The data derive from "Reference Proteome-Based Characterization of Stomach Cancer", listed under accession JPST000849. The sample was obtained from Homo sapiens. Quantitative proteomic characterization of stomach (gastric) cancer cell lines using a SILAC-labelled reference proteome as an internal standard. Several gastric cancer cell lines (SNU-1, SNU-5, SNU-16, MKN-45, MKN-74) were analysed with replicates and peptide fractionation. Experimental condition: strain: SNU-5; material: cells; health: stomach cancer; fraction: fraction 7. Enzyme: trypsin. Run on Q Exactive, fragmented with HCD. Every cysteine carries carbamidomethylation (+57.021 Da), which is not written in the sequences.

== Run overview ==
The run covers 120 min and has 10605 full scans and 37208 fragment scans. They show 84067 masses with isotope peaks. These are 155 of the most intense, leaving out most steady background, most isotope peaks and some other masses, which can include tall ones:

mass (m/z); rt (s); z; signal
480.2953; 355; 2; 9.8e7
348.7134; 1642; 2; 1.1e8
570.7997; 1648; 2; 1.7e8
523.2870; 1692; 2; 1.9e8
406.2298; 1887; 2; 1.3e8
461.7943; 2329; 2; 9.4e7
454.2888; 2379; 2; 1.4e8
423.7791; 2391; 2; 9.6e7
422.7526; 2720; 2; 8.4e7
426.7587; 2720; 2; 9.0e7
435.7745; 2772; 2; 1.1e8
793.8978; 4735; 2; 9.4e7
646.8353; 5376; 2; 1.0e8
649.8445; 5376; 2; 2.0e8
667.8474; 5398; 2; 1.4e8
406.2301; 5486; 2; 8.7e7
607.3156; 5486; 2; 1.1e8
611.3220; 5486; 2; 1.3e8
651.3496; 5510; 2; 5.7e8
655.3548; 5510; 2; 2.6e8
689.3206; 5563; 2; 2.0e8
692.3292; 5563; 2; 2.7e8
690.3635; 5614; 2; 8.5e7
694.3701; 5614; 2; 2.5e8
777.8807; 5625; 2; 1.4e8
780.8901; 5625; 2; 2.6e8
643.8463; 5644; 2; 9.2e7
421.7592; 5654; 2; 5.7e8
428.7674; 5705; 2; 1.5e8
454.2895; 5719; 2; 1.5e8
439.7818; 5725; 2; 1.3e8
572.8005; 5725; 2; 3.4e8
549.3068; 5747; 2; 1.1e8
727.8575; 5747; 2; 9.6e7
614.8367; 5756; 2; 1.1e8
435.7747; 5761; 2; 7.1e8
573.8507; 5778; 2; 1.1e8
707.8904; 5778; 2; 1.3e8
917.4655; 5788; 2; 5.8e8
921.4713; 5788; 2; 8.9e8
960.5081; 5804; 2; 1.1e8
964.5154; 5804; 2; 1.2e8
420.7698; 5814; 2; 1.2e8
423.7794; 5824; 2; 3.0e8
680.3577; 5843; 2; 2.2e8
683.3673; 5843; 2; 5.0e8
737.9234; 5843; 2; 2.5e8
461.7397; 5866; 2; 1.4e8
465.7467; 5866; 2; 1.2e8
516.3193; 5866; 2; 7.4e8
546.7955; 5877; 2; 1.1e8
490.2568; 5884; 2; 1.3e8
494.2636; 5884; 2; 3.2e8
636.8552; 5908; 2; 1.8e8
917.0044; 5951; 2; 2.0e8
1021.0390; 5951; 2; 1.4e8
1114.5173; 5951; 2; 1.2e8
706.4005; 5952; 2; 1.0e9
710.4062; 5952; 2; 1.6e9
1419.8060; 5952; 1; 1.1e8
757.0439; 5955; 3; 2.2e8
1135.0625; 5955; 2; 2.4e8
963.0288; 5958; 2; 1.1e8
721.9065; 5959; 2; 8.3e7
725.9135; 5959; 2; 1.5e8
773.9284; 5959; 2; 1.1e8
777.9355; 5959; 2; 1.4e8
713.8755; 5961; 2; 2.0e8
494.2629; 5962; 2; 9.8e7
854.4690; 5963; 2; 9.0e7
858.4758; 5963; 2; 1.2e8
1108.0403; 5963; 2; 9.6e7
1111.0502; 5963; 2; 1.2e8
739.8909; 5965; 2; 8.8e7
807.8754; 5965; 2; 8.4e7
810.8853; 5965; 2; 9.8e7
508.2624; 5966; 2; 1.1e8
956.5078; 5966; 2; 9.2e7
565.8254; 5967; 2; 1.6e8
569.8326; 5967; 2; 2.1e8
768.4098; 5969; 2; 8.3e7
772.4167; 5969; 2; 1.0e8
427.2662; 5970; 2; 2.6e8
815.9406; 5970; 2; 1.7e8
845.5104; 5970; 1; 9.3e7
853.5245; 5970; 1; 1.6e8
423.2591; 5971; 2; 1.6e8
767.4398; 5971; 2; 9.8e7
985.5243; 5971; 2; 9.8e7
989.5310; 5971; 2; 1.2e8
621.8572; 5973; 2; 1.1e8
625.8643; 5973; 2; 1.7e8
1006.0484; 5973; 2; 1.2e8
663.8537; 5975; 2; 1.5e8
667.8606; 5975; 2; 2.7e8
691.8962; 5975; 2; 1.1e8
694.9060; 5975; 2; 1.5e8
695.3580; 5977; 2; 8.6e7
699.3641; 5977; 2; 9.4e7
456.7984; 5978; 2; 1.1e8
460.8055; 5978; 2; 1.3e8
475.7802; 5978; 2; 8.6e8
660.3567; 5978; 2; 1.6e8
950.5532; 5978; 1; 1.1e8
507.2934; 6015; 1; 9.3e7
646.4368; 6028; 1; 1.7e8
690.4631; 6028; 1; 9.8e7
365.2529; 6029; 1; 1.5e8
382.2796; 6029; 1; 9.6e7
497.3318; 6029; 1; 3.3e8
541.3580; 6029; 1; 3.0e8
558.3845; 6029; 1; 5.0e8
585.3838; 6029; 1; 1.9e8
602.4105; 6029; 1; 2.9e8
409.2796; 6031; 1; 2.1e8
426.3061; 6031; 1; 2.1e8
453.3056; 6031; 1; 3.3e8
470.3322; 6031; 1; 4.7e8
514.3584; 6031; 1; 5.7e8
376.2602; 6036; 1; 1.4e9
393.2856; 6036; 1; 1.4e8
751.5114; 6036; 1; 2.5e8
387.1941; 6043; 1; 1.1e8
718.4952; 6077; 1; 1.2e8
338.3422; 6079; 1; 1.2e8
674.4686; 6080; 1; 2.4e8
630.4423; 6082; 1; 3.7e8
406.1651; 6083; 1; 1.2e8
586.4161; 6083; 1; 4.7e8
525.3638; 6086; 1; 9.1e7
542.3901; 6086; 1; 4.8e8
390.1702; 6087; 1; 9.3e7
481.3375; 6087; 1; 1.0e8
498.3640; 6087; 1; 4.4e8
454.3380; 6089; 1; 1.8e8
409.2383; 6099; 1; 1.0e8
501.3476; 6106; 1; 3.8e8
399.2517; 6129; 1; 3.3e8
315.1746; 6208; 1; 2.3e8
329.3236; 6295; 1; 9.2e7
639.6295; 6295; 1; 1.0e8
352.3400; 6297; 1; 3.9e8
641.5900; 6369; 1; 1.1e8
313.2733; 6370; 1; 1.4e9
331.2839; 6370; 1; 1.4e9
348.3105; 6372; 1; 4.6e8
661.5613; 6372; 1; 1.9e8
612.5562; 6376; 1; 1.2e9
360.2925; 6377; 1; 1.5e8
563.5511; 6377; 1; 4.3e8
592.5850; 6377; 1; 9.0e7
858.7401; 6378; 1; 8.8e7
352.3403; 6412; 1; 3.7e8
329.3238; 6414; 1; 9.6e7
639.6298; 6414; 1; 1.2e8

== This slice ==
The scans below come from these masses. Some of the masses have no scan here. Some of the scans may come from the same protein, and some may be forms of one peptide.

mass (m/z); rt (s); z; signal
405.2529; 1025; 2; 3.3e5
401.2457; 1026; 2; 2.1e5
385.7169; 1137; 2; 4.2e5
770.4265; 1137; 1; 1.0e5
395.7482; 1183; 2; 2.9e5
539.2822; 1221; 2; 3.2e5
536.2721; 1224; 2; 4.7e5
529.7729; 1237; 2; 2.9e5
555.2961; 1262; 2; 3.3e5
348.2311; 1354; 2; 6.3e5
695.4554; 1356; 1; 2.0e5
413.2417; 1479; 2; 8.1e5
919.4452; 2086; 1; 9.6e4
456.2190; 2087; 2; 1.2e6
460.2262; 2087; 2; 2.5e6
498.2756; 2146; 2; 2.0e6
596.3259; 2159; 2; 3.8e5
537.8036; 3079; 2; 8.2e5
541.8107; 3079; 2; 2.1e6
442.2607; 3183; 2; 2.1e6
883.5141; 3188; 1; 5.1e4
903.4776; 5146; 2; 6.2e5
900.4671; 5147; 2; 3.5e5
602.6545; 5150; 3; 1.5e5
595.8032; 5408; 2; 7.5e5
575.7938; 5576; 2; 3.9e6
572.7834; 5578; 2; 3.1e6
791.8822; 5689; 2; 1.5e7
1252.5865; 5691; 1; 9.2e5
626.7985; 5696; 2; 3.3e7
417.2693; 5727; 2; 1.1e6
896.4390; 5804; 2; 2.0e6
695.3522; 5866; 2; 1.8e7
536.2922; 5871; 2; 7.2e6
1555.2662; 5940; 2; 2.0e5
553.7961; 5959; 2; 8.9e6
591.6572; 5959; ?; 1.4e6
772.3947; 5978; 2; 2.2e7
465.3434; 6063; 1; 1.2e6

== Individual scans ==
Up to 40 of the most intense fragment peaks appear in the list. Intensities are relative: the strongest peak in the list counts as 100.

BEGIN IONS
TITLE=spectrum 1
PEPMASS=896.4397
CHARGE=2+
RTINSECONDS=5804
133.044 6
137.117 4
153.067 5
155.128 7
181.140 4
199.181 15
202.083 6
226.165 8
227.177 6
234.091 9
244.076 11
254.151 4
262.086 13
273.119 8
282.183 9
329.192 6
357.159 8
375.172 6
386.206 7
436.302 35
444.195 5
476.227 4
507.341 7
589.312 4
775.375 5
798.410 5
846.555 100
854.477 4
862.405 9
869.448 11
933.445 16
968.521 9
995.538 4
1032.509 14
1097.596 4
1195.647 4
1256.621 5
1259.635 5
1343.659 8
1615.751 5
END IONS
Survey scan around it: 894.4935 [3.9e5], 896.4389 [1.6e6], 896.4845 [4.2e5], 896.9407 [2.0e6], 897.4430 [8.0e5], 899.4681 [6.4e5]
Putative peptide: CTLSANLVASGELM[+15.9949]SSK[+8.0142]
ID confidence: 99%
From: U5 small nuclear ribonucleoprotein 200 kDa helicase (SNRNP200, O75643)
Peak assignments: a1 = 133.04, y1-H2O = 137.12, y1 = 155.13, a2 = 234.09, b2-H2O = 244.08, b2 = 262.09, internal SAN = 273.12, y3 = 329.19, b3-H2O = 357.16, b3 = 375.17, internal LSAN = 386.21, b4-H2O = 444.20, y4 = 476.23, y5 = 589.31, y7 = 775.38, y8-CH4SO = 798.41, y8 = 862.41, y9-CH4SO = 869.45, y9 = 933.45, y10-CH4SO = 968.52, y10 = 1032.51, y12-CH4SO = 1195.65, y12 = 1259.64

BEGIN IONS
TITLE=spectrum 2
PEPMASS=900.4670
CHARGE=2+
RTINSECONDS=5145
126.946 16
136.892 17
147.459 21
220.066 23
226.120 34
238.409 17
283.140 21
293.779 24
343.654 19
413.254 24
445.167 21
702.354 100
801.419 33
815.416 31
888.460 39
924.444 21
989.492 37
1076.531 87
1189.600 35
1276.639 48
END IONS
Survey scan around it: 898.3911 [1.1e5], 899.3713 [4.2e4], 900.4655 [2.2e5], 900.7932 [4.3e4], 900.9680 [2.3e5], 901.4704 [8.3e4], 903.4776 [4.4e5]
Putative peptide: IGPQQSISTSVGPSASQR
ID confidence: 90%
From: Ras-related protein Rab-2B (RAB2B, Q8WUD1)
Peak assignments: internal PQ = 226.12, internal GPQ = 283.14, y7 = 702.35, y8 = 801.42, y16++ = 815.42, y9 = 888.46, y10 = 989.49, y11 = 1076.53, y12 = 1189.60, y13 = 1276.64

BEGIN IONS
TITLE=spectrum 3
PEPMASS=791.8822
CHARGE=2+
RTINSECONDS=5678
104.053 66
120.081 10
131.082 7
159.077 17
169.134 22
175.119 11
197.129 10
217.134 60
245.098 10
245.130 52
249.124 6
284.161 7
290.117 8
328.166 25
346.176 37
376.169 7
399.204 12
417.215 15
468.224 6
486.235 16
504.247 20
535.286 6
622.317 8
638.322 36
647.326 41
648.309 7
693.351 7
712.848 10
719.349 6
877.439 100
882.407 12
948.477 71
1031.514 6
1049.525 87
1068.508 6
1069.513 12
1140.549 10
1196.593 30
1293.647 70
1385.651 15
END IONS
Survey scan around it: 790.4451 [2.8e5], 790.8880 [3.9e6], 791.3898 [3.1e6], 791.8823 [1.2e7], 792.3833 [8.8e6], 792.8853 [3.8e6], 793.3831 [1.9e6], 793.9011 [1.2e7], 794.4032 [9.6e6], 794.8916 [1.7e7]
Putative peptide: SAMPFTASPASSTTAR
ID confidence: 99%
From: PDZ and LIM domain protein 1 (PDLIM1, O00151)
Peak assignments: Imm-M = 104.05, Imm-F = 120.08, a2 = 131.08, b2 = 159.08, y1 = 175.12, internal PF-CO = 217.13, internal PF = 245.13, internal FT = 249.12, b3 = 290.12, internal PFT-H2O = 328.17, internal PFT = 346.18, internal MPF = 376.17, internal PFTA = 417.22, internal PFTAS = 504.25, y5 = 535.29, y6 = 622.32, y13-H2O++ = 638.32, y13++ = 647.33, y7 = 693.35, y14++ = 712.85, y9 = 877.44, y10 = 948.48, y11-H2O = 1031.51, y11 = 1049.53, y12 = 1196.59, y13 = 1293.65

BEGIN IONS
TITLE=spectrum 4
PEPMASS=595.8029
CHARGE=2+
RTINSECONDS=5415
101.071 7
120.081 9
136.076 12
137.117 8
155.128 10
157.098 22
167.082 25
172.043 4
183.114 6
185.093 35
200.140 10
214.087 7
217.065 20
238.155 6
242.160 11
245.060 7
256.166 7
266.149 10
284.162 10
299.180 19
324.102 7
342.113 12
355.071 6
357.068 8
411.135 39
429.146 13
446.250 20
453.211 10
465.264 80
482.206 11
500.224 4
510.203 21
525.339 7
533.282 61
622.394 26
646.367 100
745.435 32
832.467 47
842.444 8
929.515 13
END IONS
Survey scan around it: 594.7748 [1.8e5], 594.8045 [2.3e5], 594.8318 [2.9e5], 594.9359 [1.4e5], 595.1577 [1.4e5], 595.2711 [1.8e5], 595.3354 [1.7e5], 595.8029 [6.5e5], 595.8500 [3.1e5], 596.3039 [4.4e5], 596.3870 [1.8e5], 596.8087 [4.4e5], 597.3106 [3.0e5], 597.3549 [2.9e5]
Putative peptide: CTPSVISFGSK[+8.0142]
ID confidence: 99%
From: Heat shock protein 105 kDa (HSPH1, Q92598)
Peak assignments: Imm-F = 120.08, y1-H2O = 137.12, y1 = 155.13, internal PS-CO = 157.10, internal PS-H2O = 167.08, internal PS = 185.09, y2 = 242.16, internal PSV-H2O = 266.15, internal PSV = 284.16, y3 = 299.18, y4 = 446.25, y9++ = 465.26, y5 = 533.28, y6 = 646.37, y7 = 745.44, y8 = 832.47, y9 = 929.52

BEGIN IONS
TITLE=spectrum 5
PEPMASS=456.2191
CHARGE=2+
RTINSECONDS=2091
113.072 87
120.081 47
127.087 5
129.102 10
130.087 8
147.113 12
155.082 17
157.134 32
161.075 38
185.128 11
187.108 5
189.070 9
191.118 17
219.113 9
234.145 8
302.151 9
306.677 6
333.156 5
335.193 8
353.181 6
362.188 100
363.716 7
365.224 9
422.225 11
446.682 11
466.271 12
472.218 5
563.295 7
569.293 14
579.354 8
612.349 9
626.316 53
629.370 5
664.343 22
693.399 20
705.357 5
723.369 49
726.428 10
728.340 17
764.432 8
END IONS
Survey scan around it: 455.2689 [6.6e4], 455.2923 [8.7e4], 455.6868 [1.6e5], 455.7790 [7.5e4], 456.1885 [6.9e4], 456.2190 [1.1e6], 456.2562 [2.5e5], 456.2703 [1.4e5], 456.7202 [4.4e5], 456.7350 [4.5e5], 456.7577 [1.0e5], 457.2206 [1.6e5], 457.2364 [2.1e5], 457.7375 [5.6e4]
Putative peptide: GMPGFSTSK
ID confidence: 99%
From: Isovaleryl-CoA dehydrogenase, mitochondrial (IVD, P26440)
Peak assignments: Imm-F = 120.08, internal PG-CO = 127.09, y1-H2O = 129.10, y1-NH3 = 130.09, y1 = 147.11, internal PG = 155.08, a2 = 161.08, b2 = 189.07, y2 = 234.15, internal PGF = 302.15, y3 = 335.19, y7-H2O++ = 353.18, y7++ = 362.19, y4 = 422.23, y5 = 569.29, y6 = 626.32, y7-H2O = 705.36, y7 = 723.37

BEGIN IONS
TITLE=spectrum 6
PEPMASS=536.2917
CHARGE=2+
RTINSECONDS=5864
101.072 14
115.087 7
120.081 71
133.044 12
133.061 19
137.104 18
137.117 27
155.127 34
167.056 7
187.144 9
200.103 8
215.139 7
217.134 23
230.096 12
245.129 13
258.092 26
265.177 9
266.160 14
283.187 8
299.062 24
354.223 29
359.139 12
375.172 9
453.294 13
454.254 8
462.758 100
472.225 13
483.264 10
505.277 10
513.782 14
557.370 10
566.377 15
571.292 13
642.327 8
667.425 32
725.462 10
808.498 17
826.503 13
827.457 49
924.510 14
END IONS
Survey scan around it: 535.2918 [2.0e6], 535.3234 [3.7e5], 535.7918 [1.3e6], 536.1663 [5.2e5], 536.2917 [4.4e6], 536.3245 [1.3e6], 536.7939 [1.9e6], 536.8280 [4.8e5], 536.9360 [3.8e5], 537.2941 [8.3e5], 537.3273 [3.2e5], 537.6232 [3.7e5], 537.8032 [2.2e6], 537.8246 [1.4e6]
Putative peptide: FPCTLVAQK[+8.0142]
ID confidence: 99%
From: Inosine triphosphate pyrophosphatase (ITPA, Q9BY32)
Peak assignments: Imm-Q = 101.07, Imm-F = 120.08, Imm-C(cam) = 133.04, y1-H2O = 137.12, y1 = 155.13, internal TL-CO = 187.14, internal AQ = 200.10, internal TL = 215.14, a2 = 217.13, internal PC-CO = 230.10, b2 = 245.13, internal PC = 258.09, y2-H2O = 265.18, y2-NH3 = 266.16, y2 = 283.19, y3 = 354.22, internal PCT = 359.14, internal CTL = 375.17, y4 = 453.29, y8++ = 462.76, internal PCTL = 472.23, y5 = 566.38, internal PCTLV = 571.29, internal PCTLVA = 642.33, y6 = 667.43, y7 = 827.46, y8 = 924.51

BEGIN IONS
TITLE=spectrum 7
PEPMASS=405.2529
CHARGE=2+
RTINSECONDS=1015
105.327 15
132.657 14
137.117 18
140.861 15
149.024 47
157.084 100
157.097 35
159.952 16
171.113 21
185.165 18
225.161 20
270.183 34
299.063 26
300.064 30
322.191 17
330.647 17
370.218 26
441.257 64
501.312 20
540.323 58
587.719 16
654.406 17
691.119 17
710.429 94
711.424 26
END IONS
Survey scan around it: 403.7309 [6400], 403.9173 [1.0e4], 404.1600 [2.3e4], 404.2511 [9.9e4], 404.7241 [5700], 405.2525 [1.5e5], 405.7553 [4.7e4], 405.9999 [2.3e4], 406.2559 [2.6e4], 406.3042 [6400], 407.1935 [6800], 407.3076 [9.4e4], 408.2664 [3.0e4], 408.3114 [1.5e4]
Putative peptide: VGLVASQK[+8.0142]
ID confidence: 99%
From: Lysosomal acid glucosylceramidase (GBA1, P04062)
Peak assignments: y1-H2O = 137.12, b2 = 157.10, b3 = 270.18, y3 = 370.22, y4 = 441.26, y5 = 540.32, y7 = 710.43

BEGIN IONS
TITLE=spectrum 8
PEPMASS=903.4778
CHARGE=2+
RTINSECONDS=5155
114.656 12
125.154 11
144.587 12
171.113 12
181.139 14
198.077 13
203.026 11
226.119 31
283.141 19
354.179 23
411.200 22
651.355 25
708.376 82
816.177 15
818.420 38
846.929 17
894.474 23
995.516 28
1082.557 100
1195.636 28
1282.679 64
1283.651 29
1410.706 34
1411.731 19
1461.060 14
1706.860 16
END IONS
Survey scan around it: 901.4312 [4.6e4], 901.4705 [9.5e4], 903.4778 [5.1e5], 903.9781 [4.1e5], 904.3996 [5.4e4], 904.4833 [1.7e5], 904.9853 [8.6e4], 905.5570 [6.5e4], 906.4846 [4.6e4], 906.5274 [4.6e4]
Against scan 2, this peptide measures about 6.02 Da heavier. Moved by the same mass: scan 2's y7 to 708.38, y9 to 894.47, y10 to 995.52, y11 to 1082.56, y12 to 1195.64.
Putative peptide: IGPQQSISTSVGPSASQR[+6.0201]
ID confidence: 99%
From: Ras-related protein Rab-2B (RAB2B, Q8WUD1)
Peak assignments: b2 = 171.11, y1 = 181.14, internal PQ = 226.12, internal GPQ = 283.14, internal PQQ = 354.18, internal GPQQ = 411.20, y6 = 651.36, y7 = 708.38, y16++ = 818.42, y17++ = 846.93, y9 = 894.47, y10 = 995.52, y11 = 1082.56, y12 = 1195.64, y13 = 1282.68, b15 = 1410.71

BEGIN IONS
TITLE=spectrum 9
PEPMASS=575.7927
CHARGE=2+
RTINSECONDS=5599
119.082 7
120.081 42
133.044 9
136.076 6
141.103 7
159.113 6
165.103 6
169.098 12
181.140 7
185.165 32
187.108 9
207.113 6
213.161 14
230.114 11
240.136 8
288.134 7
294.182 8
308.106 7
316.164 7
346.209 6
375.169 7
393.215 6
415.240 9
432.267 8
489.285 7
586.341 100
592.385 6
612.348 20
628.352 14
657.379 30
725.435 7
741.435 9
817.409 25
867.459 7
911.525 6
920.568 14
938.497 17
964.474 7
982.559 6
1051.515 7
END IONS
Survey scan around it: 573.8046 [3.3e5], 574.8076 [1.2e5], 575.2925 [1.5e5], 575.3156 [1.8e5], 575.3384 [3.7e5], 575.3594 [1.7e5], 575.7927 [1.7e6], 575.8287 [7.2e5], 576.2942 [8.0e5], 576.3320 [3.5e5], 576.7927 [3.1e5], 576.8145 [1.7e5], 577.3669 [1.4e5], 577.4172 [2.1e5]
Putative peptide: VSFCAPGPPGR[+6.0201]
ID confidence: 99%
From: Ribonucleoprotein PTB-binding 1 (RAVER1, Q8IY67)
Peak assignments: Imm-F = 120.08, Imm-C(cam) = 133.04, a2 = 159.11, b2-H2O = 169.10, y1 = 181.14, b2 = 187.11, internal FC = 308.11, b3-H2O = 316.16, y4-NH3 = 415.24, y4 = 432.27, y5 = 489.29, y6 = 586.34, y7 = 657.38, y8 = 817.41, y9 = 964.47, y10 = 1051.52

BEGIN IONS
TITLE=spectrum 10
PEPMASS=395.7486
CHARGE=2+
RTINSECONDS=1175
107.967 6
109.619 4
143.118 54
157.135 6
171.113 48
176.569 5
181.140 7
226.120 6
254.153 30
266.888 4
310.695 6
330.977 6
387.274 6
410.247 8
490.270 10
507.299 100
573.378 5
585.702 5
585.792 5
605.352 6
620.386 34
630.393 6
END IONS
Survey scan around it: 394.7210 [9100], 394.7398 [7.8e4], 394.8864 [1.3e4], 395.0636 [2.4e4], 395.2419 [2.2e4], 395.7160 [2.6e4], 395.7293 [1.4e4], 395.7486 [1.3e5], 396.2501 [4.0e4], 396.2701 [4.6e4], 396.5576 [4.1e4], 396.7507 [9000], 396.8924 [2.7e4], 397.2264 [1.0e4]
Putative peptide: AVLPQTR[+6.0201]
ID confidence: 98%
From: Disintegrin and metalloproteinase domain-containing protein 9 (ADAM9, Q13443)
Peak assignments: a2 = 143.12, b2 = 171.11, y1 = 181.14, internal PQ = 226.12, y4++ = 254.15, y5++ = 310.70, y3 = 410.25, y4-NH3 = 490.27, y4 = 507.30, y5 = 620.39

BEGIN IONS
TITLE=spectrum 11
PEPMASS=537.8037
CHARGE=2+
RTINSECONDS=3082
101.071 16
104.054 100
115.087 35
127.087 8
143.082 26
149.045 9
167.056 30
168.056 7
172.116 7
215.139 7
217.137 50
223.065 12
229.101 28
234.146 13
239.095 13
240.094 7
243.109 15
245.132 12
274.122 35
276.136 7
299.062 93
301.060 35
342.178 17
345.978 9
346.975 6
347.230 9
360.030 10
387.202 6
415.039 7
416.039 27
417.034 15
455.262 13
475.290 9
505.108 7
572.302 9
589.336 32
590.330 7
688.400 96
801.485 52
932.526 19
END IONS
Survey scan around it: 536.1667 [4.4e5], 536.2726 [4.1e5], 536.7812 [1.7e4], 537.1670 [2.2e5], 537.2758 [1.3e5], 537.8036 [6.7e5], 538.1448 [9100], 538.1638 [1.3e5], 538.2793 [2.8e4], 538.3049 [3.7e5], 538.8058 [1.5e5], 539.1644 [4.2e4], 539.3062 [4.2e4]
Putative peptide: AAMIVNQLSK
ID confidence: 99%
From: Junction plakoglobin (JUP, P14923)
Peak assignments: Imm-Q = 101.07, Imm-M = 104.05, a2 = 115.09, b2 = 143.08, internal MI-CO = 217.14, y2 = 234.15, internal NQ = 243.11, internal MI = 245.13, b3 = 274.12, internal VNQ = 342.18, y3 = 347.23, internal IVNQ = 455.26, y4 = 475.29, y5-NH3 = 572.30, y5 = 589.34, y6 = 688.40, y7 = 801.49, y8 = 932.53

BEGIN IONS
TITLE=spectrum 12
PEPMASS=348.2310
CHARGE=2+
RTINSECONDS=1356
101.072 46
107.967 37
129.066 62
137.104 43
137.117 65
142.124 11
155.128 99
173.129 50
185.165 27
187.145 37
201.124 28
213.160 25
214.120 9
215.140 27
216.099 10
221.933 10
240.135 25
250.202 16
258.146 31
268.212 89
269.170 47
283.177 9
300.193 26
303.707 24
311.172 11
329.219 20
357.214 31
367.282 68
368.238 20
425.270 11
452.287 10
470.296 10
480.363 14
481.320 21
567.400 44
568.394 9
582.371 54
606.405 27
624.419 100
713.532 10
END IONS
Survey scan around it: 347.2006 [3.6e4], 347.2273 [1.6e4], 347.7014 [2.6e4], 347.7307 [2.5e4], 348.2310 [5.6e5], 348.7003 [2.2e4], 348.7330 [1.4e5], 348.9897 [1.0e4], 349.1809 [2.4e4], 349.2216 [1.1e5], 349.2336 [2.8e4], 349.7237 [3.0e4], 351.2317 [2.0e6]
Putative peptide: AGSIVLK[+8.0142]
ID confidence: 99%
From: Actin-related protein 2/3 complex subunit 5 (ARPC5, O15511)
Peak assignments: a2 = 101.07, b2 = 129.07, y1-H2O = 137.12, y1 = 155.13, internal SI-CO = 173.13, internal IV-CO = 185.17, internal SI = 201.12, internal IV = 213.16, b3 = 216.10, internal GSI-H2O = 240.14, y2-H2O = 250.20, internal GSI = 258.15, y2 = 268.21, internal SIV = 300.19, y6-H2O++ = 303.71, b4-H2O = 311.17, internal GSIV = 357.21, y3 = 367.28, y4 = 480.36, y5 = 567.40, y6-H2O = 606.41, y6 = 624.42

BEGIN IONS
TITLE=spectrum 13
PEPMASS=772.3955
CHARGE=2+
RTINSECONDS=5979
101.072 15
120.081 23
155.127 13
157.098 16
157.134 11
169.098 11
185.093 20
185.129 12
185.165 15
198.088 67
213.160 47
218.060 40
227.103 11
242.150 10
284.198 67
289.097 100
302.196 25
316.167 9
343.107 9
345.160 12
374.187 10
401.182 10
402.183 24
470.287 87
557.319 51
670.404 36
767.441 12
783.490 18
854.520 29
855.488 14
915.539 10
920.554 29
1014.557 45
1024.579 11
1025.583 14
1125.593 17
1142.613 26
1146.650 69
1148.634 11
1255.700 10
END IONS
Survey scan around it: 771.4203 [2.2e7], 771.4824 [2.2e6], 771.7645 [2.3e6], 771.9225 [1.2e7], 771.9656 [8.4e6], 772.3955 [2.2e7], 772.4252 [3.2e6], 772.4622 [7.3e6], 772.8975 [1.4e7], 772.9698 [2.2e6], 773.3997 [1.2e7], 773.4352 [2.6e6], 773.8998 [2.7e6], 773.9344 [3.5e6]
Putative peptide: GCALQCAILSPAFK[+8.0142]
ID confidence: 99%
From: Heat shock protein 105 kDa (HSPH1, Q92598) (or a close relative)
Peak assignments: Imm-Q = 101.07, Imm-F = 120.08, y1 = 155.13, internal SP-CO = 157.10, internal AL-CO = 157.13, internal PA = 169.10, internal SP = 185.09, internal AL = 185.13, b2 = 218.06, internal LQ = 242.15, b3 = 289.10, y2 = 302.20, internal PAF = 316.17, internal CAL = 345.16, a4 = 374.19, b4 = 402.18, y4 = 470.29, y5 = 557.32, y6 = 670.40, y7 = 783.49, y8 = 854.52, y9 = 1014.56, y10-NH3 = 1125.59, y10 = 1142.61, y11 = 1255.70

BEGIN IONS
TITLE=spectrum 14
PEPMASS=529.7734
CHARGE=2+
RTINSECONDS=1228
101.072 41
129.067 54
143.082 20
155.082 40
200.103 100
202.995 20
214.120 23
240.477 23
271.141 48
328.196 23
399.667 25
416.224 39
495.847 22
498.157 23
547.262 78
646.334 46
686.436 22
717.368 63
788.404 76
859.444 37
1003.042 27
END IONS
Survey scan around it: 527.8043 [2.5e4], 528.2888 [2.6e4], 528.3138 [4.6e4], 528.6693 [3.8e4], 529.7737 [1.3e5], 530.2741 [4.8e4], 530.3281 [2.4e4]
Putative peptide: GAAAAAVMSSSK[+8.0142]
ID confidence: 99%
From: Histone deacetylase complex subunit SAP130 (SAP130, Q9H0E3)
Peak assignments: a2 = 101.07, b2 = 129.07, internal AA = 143.08, b3 = 200.10, internal AAA = 214.12, b4 = 271.14, y4 = 416.22, y5 = 547.26, y6 = 646.33, y7 = 717.37, y8 = 788.40, y9 = 859.44

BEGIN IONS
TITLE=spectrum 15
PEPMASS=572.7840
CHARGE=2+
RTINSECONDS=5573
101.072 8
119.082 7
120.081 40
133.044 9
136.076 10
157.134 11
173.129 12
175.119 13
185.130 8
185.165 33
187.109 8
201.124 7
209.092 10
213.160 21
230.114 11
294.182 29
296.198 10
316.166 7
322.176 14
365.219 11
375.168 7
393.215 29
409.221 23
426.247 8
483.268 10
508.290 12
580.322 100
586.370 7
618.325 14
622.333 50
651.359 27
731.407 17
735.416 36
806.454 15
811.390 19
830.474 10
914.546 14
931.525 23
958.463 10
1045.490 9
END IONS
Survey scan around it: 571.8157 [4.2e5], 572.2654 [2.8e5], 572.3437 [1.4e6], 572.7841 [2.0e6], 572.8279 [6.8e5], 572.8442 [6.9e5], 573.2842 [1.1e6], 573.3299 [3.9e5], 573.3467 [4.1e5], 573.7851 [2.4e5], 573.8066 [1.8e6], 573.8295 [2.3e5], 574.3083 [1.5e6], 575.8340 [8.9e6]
Relative to scan 9, the neutral mass is about 6.02 Da lighter. Recurring here: that scan's b2. Shifted by that mass: that scan's y1 to 175.12, y4 to 426.25, y5 to 483.27, y6 to 580.32, y7 to 651.36.
Putative peptide: VSFCAPGPPGR
ID confidence: 99%
From: Ribonucleoprotein PTB-binding 1 (RAVER1, Q8IY67)
Peak assignments: Imm-F = 120.08, Imm-C(cam) = 133.04, y1 = 175.12, b2 = 187.11, b3-H2O = 316.17, y4-NH3 = 409.22, y4 = 426.25, y5 = 483.27, y6 = 580.32, y7 = 651.36, y8 = 811.39, y9 = 958.46, y10 = 1045.49

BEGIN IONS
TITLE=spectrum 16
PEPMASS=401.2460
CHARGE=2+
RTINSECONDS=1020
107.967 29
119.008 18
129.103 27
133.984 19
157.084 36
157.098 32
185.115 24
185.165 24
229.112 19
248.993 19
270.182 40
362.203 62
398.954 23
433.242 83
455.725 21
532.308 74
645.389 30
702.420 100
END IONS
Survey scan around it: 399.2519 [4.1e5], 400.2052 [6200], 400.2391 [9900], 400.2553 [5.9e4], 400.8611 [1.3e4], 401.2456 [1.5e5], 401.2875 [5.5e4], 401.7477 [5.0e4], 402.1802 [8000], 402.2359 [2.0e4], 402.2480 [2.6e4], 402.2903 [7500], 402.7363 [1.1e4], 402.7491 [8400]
Compared with scan 7, the neutral mass is about 8.01 Da lighter. The peaks in common include that scan's b2 and b3. Moved by the same mass: that scan's y3 to 362.20, y4 to 433.24, y5 to 532.31, y7 to 702.42.
Putative peptide: VGLVASQK
ID confidence: 99%
From: Lysosomal acid glucosylceramidase (GBA1, P04062)
Peak assignments: a2 = 129.10, b2 = 157.10, b3 = 270.18, y3 = 362.20, y4 = 433.24, y5 = 532.31, y6 = 645.39, y7 = 702.42

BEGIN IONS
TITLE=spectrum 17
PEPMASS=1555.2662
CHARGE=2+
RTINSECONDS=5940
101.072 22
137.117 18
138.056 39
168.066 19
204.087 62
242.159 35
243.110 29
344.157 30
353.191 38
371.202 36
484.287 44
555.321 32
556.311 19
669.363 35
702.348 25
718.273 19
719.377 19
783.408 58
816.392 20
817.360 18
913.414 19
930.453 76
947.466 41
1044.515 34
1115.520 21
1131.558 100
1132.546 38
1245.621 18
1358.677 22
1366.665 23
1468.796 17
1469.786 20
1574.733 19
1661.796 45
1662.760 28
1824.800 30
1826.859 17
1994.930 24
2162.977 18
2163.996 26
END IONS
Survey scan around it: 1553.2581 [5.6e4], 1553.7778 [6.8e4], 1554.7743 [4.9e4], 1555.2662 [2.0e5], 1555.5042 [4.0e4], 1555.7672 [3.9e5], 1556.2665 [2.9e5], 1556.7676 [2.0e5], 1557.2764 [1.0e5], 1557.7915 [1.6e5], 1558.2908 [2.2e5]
Putative peptide: VITNQYNNPAGLYSSENISNFNNALESK[+8.0142]
ID confidence: 90%
From: PDZ and LIM domain protein 1 (PDLIM1, O00151)
Peak assignments: Imm-Q = 101.07, y1-H2O = 137.12, y2 = 242.16, internal NQ = 243.11, internal TNQ = 344.16, y3-H2O = 353.19, y3 = 371.20, y4 = 484.29, y5 = 555.32, b5 = 556.31, y6 = 669.36, b6-NH3 = 702.35, b6 = 719.38, y7 = 783.41, b7-NH3 = 816.39, b8 = 947.47, b9 = 1044.52, y10 = 1131.56, y12 = 1358.68, y14 = 1574.73, y15 = 1661.80, y18 = 1994.93, b20-NH3 = 2162.98, b20-NH3 isotope = 2164.00

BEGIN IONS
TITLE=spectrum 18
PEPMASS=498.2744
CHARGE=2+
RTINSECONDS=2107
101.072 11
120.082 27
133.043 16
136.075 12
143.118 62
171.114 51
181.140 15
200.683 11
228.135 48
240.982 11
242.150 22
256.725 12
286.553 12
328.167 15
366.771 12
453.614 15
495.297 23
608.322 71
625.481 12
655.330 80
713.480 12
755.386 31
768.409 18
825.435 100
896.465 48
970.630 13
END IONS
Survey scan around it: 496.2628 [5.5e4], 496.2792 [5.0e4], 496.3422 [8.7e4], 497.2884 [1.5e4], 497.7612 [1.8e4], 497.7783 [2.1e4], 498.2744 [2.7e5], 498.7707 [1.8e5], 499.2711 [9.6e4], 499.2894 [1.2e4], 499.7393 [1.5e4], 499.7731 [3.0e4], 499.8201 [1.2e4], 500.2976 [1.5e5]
Putative peptide: VAGLCSNIR[+6.0201]
ID confidence: 99%
From: DNA polymerase delta catalytic subunit (POLD1, P28340)
Peak assignments: Imm-C(cam) = 133.04, a2 = 143.12, b2 = 171.11, y1 = 181.14, b3 = 228.14, internal AGL = 242.15, y5++ = 328.17, y4 = 495.30, y5 = 655.33, y6 = 768.41, y7 = 825.44, y8 = 896.47

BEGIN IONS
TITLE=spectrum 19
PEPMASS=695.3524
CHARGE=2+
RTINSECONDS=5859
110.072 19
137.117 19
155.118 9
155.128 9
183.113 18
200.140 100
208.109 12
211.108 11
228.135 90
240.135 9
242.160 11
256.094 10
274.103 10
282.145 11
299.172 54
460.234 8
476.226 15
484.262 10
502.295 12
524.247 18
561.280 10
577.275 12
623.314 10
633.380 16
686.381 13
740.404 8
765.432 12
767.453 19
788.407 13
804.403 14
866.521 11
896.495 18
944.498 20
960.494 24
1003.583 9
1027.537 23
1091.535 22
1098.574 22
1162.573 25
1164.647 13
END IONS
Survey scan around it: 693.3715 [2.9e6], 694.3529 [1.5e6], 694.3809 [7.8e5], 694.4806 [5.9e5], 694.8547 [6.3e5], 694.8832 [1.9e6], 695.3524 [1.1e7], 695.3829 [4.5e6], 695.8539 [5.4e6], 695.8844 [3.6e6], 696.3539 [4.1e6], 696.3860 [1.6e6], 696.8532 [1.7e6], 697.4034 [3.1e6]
Putative peptide: NLAMGVNLTSM[+15.9949]SK[+8.0142]
ID confidence: 85%
Close rivals: NLAM[+15.9949]GVNLTSMSK[+8.0142] 15%
From: Proliferating cell nuclear antigen (PCNA, P12004)
Peak assignments (first sequence): y1-H2O = 137.12, y1 = 155.13, a2 = 200.14, b2-NH3 = 211.11, b2 = 228.14, y2 = 242.16, b3-NH3 = 282.15, b3 = 299.17, y4 = 476.23, y5 = 577.28, y7-CH4SO = 740.40, y7 = 804.40, y9-CH4SO = 896.50, y9 = 960.49, y10-CH4SO = 1027.54, y10 = 1091.54, y11-CH4SO = 1098.57, y11 = 1162.57

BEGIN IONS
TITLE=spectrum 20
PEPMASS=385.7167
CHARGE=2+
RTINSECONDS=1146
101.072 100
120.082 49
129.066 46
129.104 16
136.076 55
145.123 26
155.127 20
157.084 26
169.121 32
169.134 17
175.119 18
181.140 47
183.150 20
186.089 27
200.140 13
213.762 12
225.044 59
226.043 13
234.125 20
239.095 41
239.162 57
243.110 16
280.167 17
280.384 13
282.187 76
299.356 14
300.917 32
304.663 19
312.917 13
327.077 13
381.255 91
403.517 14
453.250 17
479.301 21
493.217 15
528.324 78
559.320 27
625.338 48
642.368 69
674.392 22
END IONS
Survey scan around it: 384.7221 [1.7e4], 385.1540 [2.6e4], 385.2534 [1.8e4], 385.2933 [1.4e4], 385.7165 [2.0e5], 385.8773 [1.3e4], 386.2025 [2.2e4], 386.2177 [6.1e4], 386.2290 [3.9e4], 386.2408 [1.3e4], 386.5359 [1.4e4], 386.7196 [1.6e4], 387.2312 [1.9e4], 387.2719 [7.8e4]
Putative peptide: GANFVTR[+6.0201]
ID confidence: 99%
From: GDP-mannose 4,6 dehydratase (GMDS, O60547)
Peak assignments: a2 = 101.07, Imm-F = 120.08, b2 = 129.07, y1 = 181.14, internal AN = 186.09, b3 = 243.11, y2 = 282.19, y3 = 381.26, y4 = 528.32, y5-NH3 = 625.34, y5 = 642.37

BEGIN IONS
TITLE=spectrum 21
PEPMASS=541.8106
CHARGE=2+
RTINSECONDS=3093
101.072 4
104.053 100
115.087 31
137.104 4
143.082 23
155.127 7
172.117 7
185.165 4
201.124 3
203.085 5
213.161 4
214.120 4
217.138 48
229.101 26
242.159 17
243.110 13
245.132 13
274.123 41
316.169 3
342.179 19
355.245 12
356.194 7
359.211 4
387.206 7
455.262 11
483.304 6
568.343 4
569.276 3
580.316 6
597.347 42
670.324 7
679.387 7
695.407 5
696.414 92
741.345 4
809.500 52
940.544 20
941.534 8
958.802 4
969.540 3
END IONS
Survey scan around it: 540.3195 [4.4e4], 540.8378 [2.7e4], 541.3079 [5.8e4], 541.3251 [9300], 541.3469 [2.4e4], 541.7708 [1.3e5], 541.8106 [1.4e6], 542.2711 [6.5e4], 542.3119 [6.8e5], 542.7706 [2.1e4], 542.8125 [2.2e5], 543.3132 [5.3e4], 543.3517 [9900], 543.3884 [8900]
Against scan 11, this peptide measures about 8.01 Da heavier. The peaks in common include that scan's b2 and b3. Shifted by that mass: that scan's y2 to 242.16, y3 to 355.25, y4 to 483.30, y5 to 597.35, y6 to 696.41.
Putative peptide: AAMIVNQLSK[+8.0142]
ID confidence: 99%
From: Junction plakoglobin (JUP, P14923)
Peak assignments: Imm-Q = 101.07, Imm-M = 104.05, a2 = 115.09, b2 = 143.08, y1 = 155.13, internal IV-CO = 185.17, internal LS = 201.12, internal AM = 203.09, internal IV = 213.16, internal VN = 214.12, internal MI-CO = 217.14, y2 = 242.16, internal NQ = 243.11, internal MI = 245.13, b3 = 274.12, internal AMI = 316.17, internal VNQ = 342.18, y3 = 355.25, internal NQL = 356.19, a4 = 359.21, b4 = 387.21, internal IVNQ = 455.26, y4 = 483.30, y5-NH3 = 580.32, y5 = 597.35, y6-NH3 = 679.39, y6 = 696.41, y7 = 809.50, y8 = 940.54

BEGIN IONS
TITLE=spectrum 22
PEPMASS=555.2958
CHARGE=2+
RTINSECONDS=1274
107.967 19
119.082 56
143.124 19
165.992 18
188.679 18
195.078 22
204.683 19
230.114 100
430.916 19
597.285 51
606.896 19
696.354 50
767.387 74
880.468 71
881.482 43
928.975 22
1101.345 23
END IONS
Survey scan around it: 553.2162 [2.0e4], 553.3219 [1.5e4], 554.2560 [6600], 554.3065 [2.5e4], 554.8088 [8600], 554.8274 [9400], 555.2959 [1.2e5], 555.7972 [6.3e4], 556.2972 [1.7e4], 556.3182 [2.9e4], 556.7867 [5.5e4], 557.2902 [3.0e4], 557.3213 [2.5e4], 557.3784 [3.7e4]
Putative peptide: TQLAVCQQR[+6.0201]
ID confidence: 99%
From: Peptidyl-prolyl cis-trans isomerase FKBP4 (FKBP4, Q02790)
Peak assignments: b2 = 230.11, y4 = 597.29, y5 = 696.35, y6 = 767.39, y7 = 880.47

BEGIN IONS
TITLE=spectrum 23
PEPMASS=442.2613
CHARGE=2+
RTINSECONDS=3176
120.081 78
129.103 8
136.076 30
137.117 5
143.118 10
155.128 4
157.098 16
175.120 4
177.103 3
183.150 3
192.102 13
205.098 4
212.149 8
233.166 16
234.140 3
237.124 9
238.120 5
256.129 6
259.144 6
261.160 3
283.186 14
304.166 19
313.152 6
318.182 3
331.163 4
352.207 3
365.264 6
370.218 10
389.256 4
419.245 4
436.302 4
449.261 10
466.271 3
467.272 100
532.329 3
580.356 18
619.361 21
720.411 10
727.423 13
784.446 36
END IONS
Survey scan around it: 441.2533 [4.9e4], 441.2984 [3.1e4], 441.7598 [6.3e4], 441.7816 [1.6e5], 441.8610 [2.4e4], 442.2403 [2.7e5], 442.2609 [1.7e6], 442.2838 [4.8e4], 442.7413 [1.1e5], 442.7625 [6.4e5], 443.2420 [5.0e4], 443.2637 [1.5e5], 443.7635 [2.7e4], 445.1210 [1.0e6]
Putative peptide: VGFLPSAGK[+8.0142]
ID confidence: 99%
From: Acylamino-acid-releasing enzyme (APEH, P13798)
Peak assignments: Imm-F = 120.08, a2 = 129.10, y1-H2O = 137.12, y1 = 155.13, b2 = 157.10, internal GF-CO = 177.10, internal GF = 205.10, y2 = 212.15, internal FL-CO = 233.17, y5++ = 234.14, internal PSA-H2O = 238.12, internal PSA = 256.13, internal FL = 261.16, y3 = 283.19, b3 = 304.17, internal PSAG = 313.15, internal GFL = 318.18, y4-H2O = 352.21, y4 = 370.22, y5-H2O = 449.26, y5 = 467.27, y6 = 580.36, y7 = 727.42, y8 = 784.45

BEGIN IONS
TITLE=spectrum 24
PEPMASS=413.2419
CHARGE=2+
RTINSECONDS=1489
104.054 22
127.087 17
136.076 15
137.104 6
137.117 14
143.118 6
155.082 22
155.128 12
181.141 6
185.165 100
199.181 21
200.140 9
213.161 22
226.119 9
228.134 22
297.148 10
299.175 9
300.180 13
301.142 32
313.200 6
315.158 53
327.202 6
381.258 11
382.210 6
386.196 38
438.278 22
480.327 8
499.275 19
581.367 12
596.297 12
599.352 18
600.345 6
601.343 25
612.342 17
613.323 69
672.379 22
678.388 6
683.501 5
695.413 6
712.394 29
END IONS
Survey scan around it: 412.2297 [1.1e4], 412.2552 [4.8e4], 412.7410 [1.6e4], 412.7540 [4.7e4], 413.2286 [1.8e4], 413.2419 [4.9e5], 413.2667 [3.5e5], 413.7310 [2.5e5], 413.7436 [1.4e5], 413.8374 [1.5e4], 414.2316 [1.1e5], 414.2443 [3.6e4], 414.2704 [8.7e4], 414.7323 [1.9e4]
Putative peptide: IVNLACK[+8.0142]
ID confidence: 99%
From: Alkyldihydroxyacetonephosphate synthase, peroxisomal (AGPS, O00116)
Peak assignments: y1-H2O = 137.12, y1 = 155.13, a2 = 185.17, internal NL-CO = 200.14, b2 = 213.16, internal NL = 228.13, y2-H2O = 297.15, y2 = 315.16, b3 = 327.20, y3 = 386.20, y4 = 499.28, y5-NH3 = 596.30, y5 = 613.32, y6 = 712.39

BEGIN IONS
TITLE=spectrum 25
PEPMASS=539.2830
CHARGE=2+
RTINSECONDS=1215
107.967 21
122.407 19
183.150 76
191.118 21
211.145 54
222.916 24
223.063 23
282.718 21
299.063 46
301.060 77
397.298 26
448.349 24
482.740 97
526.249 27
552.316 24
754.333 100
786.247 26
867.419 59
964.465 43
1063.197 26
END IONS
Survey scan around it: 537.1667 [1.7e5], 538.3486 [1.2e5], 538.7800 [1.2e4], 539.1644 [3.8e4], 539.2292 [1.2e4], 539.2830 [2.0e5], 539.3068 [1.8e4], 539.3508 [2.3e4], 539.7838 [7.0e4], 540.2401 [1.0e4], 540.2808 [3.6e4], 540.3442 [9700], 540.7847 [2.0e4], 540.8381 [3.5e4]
Putative peptide: IPLNNGAGCR[+6.0201]
ID confidence: 85%
Close rivals: another sequence or form 15%
From: Endoplasmic reticulum-Golgi intermediate compartment protein 1 (ERGIC1, Q969X5)
Peak assignments: a2 = 183.15, b2 = 211.15, y9++ = 482.74, y5 = 526.25, b5 = 552.32, y7 = 754.33, y8 = 867.42, y9 = 964.47

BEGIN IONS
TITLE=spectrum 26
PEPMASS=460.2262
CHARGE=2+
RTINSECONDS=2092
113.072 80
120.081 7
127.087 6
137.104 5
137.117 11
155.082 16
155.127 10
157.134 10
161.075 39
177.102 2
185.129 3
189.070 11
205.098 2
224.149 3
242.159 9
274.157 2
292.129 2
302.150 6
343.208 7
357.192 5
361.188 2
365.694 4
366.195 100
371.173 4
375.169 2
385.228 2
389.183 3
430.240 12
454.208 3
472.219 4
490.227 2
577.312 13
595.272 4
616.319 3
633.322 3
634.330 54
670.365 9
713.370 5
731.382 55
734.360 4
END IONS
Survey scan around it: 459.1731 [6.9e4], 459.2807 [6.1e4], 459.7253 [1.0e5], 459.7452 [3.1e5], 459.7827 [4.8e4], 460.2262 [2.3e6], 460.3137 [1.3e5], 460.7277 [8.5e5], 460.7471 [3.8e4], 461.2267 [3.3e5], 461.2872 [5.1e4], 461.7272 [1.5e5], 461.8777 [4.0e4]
Relative to scan 5, the neutral mass is about 8.01 Da heavier. Recurring here: that scan's b2. Shifted by that mass: that scan's y1 to 155.13, y2 to 242.16, y3 to 343.21, y4 to 430.24, y5 to 577.31.
Putative peptide: GMPGFSTSK[+8.0142]
ID confidence: 99%
From: Isovaleryl-CoA dehydrogenase, mitochondrial (IVD, P26440)
Peak assignments: Imm-F = 120.08, internal PG-CO = 127.09, y1-H2O = 137.12, internal PG = 155.08, y1 = 155.13, a2 = 161.08, internal GF-CO = 177.10, b2 = 189.07, internal GF = 205.10, y2-H2O = 224.15, y2 = 242.16, internal GFS = 292.13, internal PGF = 302.15, y3 = 343.21, y7-H2O++ = 357.19, y7++ = 366.20, internal PGFS = 389.18, y4 = 430.24, internal PGFST = 490.23, y5 = 577.31, y6-H2O = 616.32, y6 = 634.33, y7-H2O = 713.37, y7 = 731.38

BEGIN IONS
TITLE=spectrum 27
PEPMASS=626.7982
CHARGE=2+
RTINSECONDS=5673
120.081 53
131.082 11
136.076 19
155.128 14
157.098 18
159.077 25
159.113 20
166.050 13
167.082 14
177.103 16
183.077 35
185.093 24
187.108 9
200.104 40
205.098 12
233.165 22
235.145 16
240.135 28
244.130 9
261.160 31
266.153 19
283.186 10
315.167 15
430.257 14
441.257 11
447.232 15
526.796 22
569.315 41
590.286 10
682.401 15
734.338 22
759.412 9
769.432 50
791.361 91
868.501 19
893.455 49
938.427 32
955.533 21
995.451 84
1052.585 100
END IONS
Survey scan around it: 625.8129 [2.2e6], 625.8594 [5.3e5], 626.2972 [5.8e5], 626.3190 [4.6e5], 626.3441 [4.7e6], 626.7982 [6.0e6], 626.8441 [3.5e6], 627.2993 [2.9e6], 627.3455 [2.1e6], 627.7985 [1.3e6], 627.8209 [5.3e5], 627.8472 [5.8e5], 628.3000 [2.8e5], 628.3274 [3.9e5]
Putative peptide: ASVGFGGSCFQK[+8.0142]
ID confidence: 99%
From: UDP-glucose 6-dehydrogenase (UGDH, O60701)
Peak assignments: Imm-F = 120.08, a2 = 131.08, y1 = 155.13, b2 = 159.08, b3-H2O = 240.14, internal SVG = 244.13, y2 = 283.19, b4 = 315.17, y3 = 430.26, y4 = 590.29, y6 = 734.34, y7 = 791.36, y8 = 938.43, y9 = 995.45

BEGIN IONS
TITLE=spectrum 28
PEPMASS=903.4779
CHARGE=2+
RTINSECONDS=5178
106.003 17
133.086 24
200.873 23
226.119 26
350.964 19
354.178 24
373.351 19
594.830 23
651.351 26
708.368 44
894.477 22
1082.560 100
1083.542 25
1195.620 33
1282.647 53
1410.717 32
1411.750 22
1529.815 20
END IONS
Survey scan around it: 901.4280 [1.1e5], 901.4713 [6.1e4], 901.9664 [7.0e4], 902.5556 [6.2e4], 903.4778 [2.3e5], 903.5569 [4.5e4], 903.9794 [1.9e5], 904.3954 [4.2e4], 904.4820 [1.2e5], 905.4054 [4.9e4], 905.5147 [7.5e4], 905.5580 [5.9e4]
The same precursor as scan 8 and at about the same time. The peaks in common include that scan's b15, y6, y7, y9, y11 and y12.
Putative peptide: IGPQQSISTSVGPSASQR[+6.0201]
ID confidence: 90%
From: Ras-related protein Rab-2B (RAB2B, Q8WUD1)
Peak assignments: internal PQ = 226.12, internal PQQ = 354.18, y6 = 651.35, y7 = 708.37, y9 = 894.48, y11 = 1082.56, y12 = 1195.62, y13 = 1282.65, b15 = 1410.72

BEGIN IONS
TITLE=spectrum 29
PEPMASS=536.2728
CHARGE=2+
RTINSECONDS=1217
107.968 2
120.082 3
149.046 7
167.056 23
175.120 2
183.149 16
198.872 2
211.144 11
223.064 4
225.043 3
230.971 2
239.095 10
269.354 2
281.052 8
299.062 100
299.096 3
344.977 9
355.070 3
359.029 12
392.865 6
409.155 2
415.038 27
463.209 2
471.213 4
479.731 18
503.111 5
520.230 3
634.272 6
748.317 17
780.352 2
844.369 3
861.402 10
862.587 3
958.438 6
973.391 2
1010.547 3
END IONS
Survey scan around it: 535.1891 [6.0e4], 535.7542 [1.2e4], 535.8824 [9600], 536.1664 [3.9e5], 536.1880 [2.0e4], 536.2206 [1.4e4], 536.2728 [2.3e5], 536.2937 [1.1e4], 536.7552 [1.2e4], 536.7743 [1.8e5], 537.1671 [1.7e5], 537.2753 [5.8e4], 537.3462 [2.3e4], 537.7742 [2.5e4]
Against scan 25, this peptide measures about 6.02 Da lighter. Recurring here: that scan's b2. Moved by the same mass, divided by the ion's charge: that scan's y5 to 520.23, y7 to 748.32, y8 to 861.40, y9++ to 479.73.
Putative peptide: IPLNNGAGCR
ID confidence: 99%
From: Endoplasmic reticulum-Golgi intermediate compartment protein 1 (ERGIC1, Q969X5)
Peak assignments: y1 = 175.12, a2 = 183.15, b2 = 211.14, y4 = 463.21, y9-NH3++ = 471.21, y9++ = 479.73, y5 = 520.23, y6 = 634.27, y7 = 748.32, y8-NH3 = 844.37, y8 = 861.40

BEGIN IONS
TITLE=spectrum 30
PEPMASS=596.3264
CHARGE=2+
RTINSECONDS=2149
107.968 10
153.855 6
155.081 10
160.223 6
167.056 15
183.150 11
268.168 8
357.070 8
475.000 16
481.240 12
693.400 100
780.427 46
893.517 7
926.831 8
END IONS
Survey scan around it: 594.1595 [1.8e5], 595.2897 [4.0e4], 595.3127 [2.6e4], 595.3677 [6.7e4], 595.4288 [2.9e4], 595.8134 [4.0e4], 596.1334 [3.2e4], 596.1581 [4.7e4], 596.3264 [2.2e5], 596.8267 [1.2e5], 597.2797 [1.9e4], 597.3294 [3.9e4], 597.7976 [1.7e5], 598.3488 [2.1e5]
Putative peptide: GSGPLSPSIQSR[+6.0201]
ID confidence: 90%
From: Receptor-type tyrosine-protein phosphatase F (PTPRF, P10586)
Peak assignments: internal GP = 155.08, y2 = 268.17, b6-H2O = 481.24, y6 = 693.40, y7 = 780.43, y8 = 893.52

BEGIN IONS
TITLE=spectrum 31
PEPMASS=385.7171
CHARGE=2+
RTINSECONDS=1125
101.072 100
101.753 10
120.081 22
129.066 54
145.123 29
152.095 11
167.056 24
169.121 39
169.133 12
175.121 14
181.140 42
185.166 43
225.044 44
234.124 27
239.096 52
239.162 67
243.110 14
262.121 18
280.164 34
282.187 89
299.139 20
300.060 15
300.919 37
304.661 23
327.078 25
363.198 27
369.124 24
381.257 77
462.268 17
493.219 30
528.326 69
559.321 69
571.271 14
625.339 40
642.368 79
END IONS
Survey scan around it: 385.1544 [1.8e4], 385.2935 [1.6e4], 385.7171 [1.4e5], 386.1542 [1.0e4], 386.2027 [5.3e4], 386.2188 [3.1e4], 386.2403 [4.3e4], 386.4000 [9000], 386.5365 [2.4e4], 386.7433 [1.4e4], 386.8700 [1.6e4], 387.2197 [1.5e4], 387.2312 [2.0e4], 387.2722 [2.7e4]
The same precursor as scan 20 and at about the same time. The peaks in common include that scan's b2, b3, y1, y2, y3, y4 and y5.
Putative peptide: GANFVTR[+6.0201]
ID confidence: 99%
From: GDP-mannose 4,6 dehydratase (GMDS, O60547)
Peak assignments: a2 = 101.07, Imm-F = 120.08, b2 = 129.07, y1 = 181.14, internal NF-CO = 234.12, b3 = 243.11, internal NF = 262.12, y2 = 282.19, y3 = 381.26, y4 = 528.33, y5-NH3 = 625.34, y5 = 642.37

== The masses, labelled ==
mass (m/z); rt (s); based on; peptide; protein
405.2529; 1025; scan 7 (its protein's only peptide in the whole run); VGLVASQK[+8.0142]; GBA1 (rests on one peptide)
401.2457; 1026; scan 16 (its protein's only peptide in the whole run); VGLVASQK; GBA1 (rests on one peptide)
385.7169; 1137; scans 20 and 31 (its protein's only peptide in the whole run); GANFVTR[+6.0201]; GMDS (rests on one peptide)
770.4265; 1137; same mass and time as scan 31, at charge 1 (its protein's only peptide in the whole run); GANFVTR[+6.0201]; GMDS (rests on one peptide)
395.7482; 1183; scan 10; AVLPQTR[+6.0201]; ADAM9
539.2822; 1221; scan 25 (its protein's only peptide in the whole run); IPLNNGAGCR[+6.0201]; ERGIC1 (rests on one peptide)
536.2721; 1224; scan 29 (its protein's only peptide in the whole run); IPLNNGAGCR; ERGIC1 (rests on one peptide)
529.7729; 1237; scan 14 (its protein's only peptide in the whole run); GAAAAAVMSSSK[+8.0142]; SAP130 (rests on one peptide)
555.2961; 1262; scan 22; TQLAVCQQR[+6.0201]; FKBP4
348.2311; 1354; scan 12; AGSIVLK[+8.0142]; ARPC5
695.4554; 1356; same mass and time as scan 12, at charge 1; AGSIVLK[+8.0142]; ARPC5
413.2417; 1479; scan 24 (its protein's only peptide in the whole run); IVNLACK[+8.0142]; AGPS (rests on one peptide)
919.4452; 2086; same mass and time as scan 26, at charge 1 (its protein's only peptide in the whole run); GMPGFSTSK[+8.0142]; IVD (rests on one peptide)
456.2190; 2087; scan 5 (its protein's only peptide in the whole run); GMPGFSTSK; IVD (rests on one peptide)
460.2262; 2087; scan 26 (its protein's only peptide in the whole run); GMPGFSTSK[+8.0142]; IVD (rests on one peptide)
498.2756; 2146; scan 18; VAGLCSNIR[+6.0201]; POLD1
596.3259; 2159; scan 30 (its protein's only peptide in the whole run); GSGPLSPSIQSR[+6.0201]; PTPRF (rests on one peptide)
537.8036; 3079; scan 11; AAMIVNQLSK; JUP
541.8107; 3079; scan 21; AAMIVNQLSK[+8.0142]; JUP
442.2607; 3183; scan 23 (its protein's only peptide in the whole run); VGFLPSAGK[+8.0142]; APEH (rests on one peptide)
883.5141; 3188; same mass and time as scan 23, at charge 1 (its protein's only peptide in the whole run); VGFLPSAGK[+8.0142]; APEH (rests on one peptide)
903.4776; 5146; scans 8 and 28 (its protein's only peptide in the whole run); IGPQQSISTSVGPSASQR[+6.0201]; RAB2B (rests on one peptide)
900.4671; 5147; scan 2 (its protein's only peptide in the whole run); IGPQQSISTSVGPSASQR; RAB2B (rests on one peptide)
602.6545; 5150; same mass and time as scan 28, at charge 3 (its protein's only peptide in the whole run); IGPQQSISTSVGPSASQR[+6.0201]; RAB2B (rests on one peptide)
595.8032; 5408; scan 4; CTPSVISFGSK[+8.0142]; HSPH1
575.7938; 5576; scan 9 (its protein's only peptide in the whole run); VSFCAPGPPGR[+6.0201]; RAVER1 (rests on one peptide)
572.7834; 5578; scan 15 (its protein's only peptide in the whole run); VSFCAPGPPGR; RAVER1 (rests on one peptide)
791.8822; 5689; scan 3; SAMPFTASPASSTTAR; PDLIM1
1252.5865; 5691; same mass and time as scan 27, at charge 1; ASVGFGGSCFQK[+8.0142]; UGDH
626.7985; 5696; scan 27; ASVGFGGSCFQK[+8.0142]; UGDH
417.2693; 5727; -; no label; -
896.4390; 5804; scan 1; CTLSANLVASGELM[+15.9949]SSK[+8.0142]; SNRNP200
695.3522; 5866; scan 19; NLAMGVNLTSM[+15.9949]SK[+8.0142] (site uncertain); PCNA
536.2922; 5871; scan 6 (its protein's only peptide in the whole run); FPCTLVAQK[+8.0142]; ITPA (rests on one peptide)
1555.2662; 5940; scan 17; VITNQYNNPAGLYSSENISNFNNALESK[+8.0142]; PDLIM1
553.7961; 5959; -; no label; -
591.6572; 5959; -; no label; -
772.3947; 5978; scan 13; GCALQCAILSPAFK[+8.0142]; HSPH1 (or a close relative)
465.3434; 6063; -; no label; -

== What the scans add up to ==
- Scans 3 and 17: 2 peptides of PDZ and LIM domain protein 1 (PDLIM1, O00151). These scans cover residues 123-166 of its 329 residues.
- Scans 4 and 13: 2 peptides of Heat shock protein 105 kDa (HSPH1, Q92598). These scans cover residues 34-44 and 375-388 of its 858 residues. 1 of the peptides could also come from a close relative.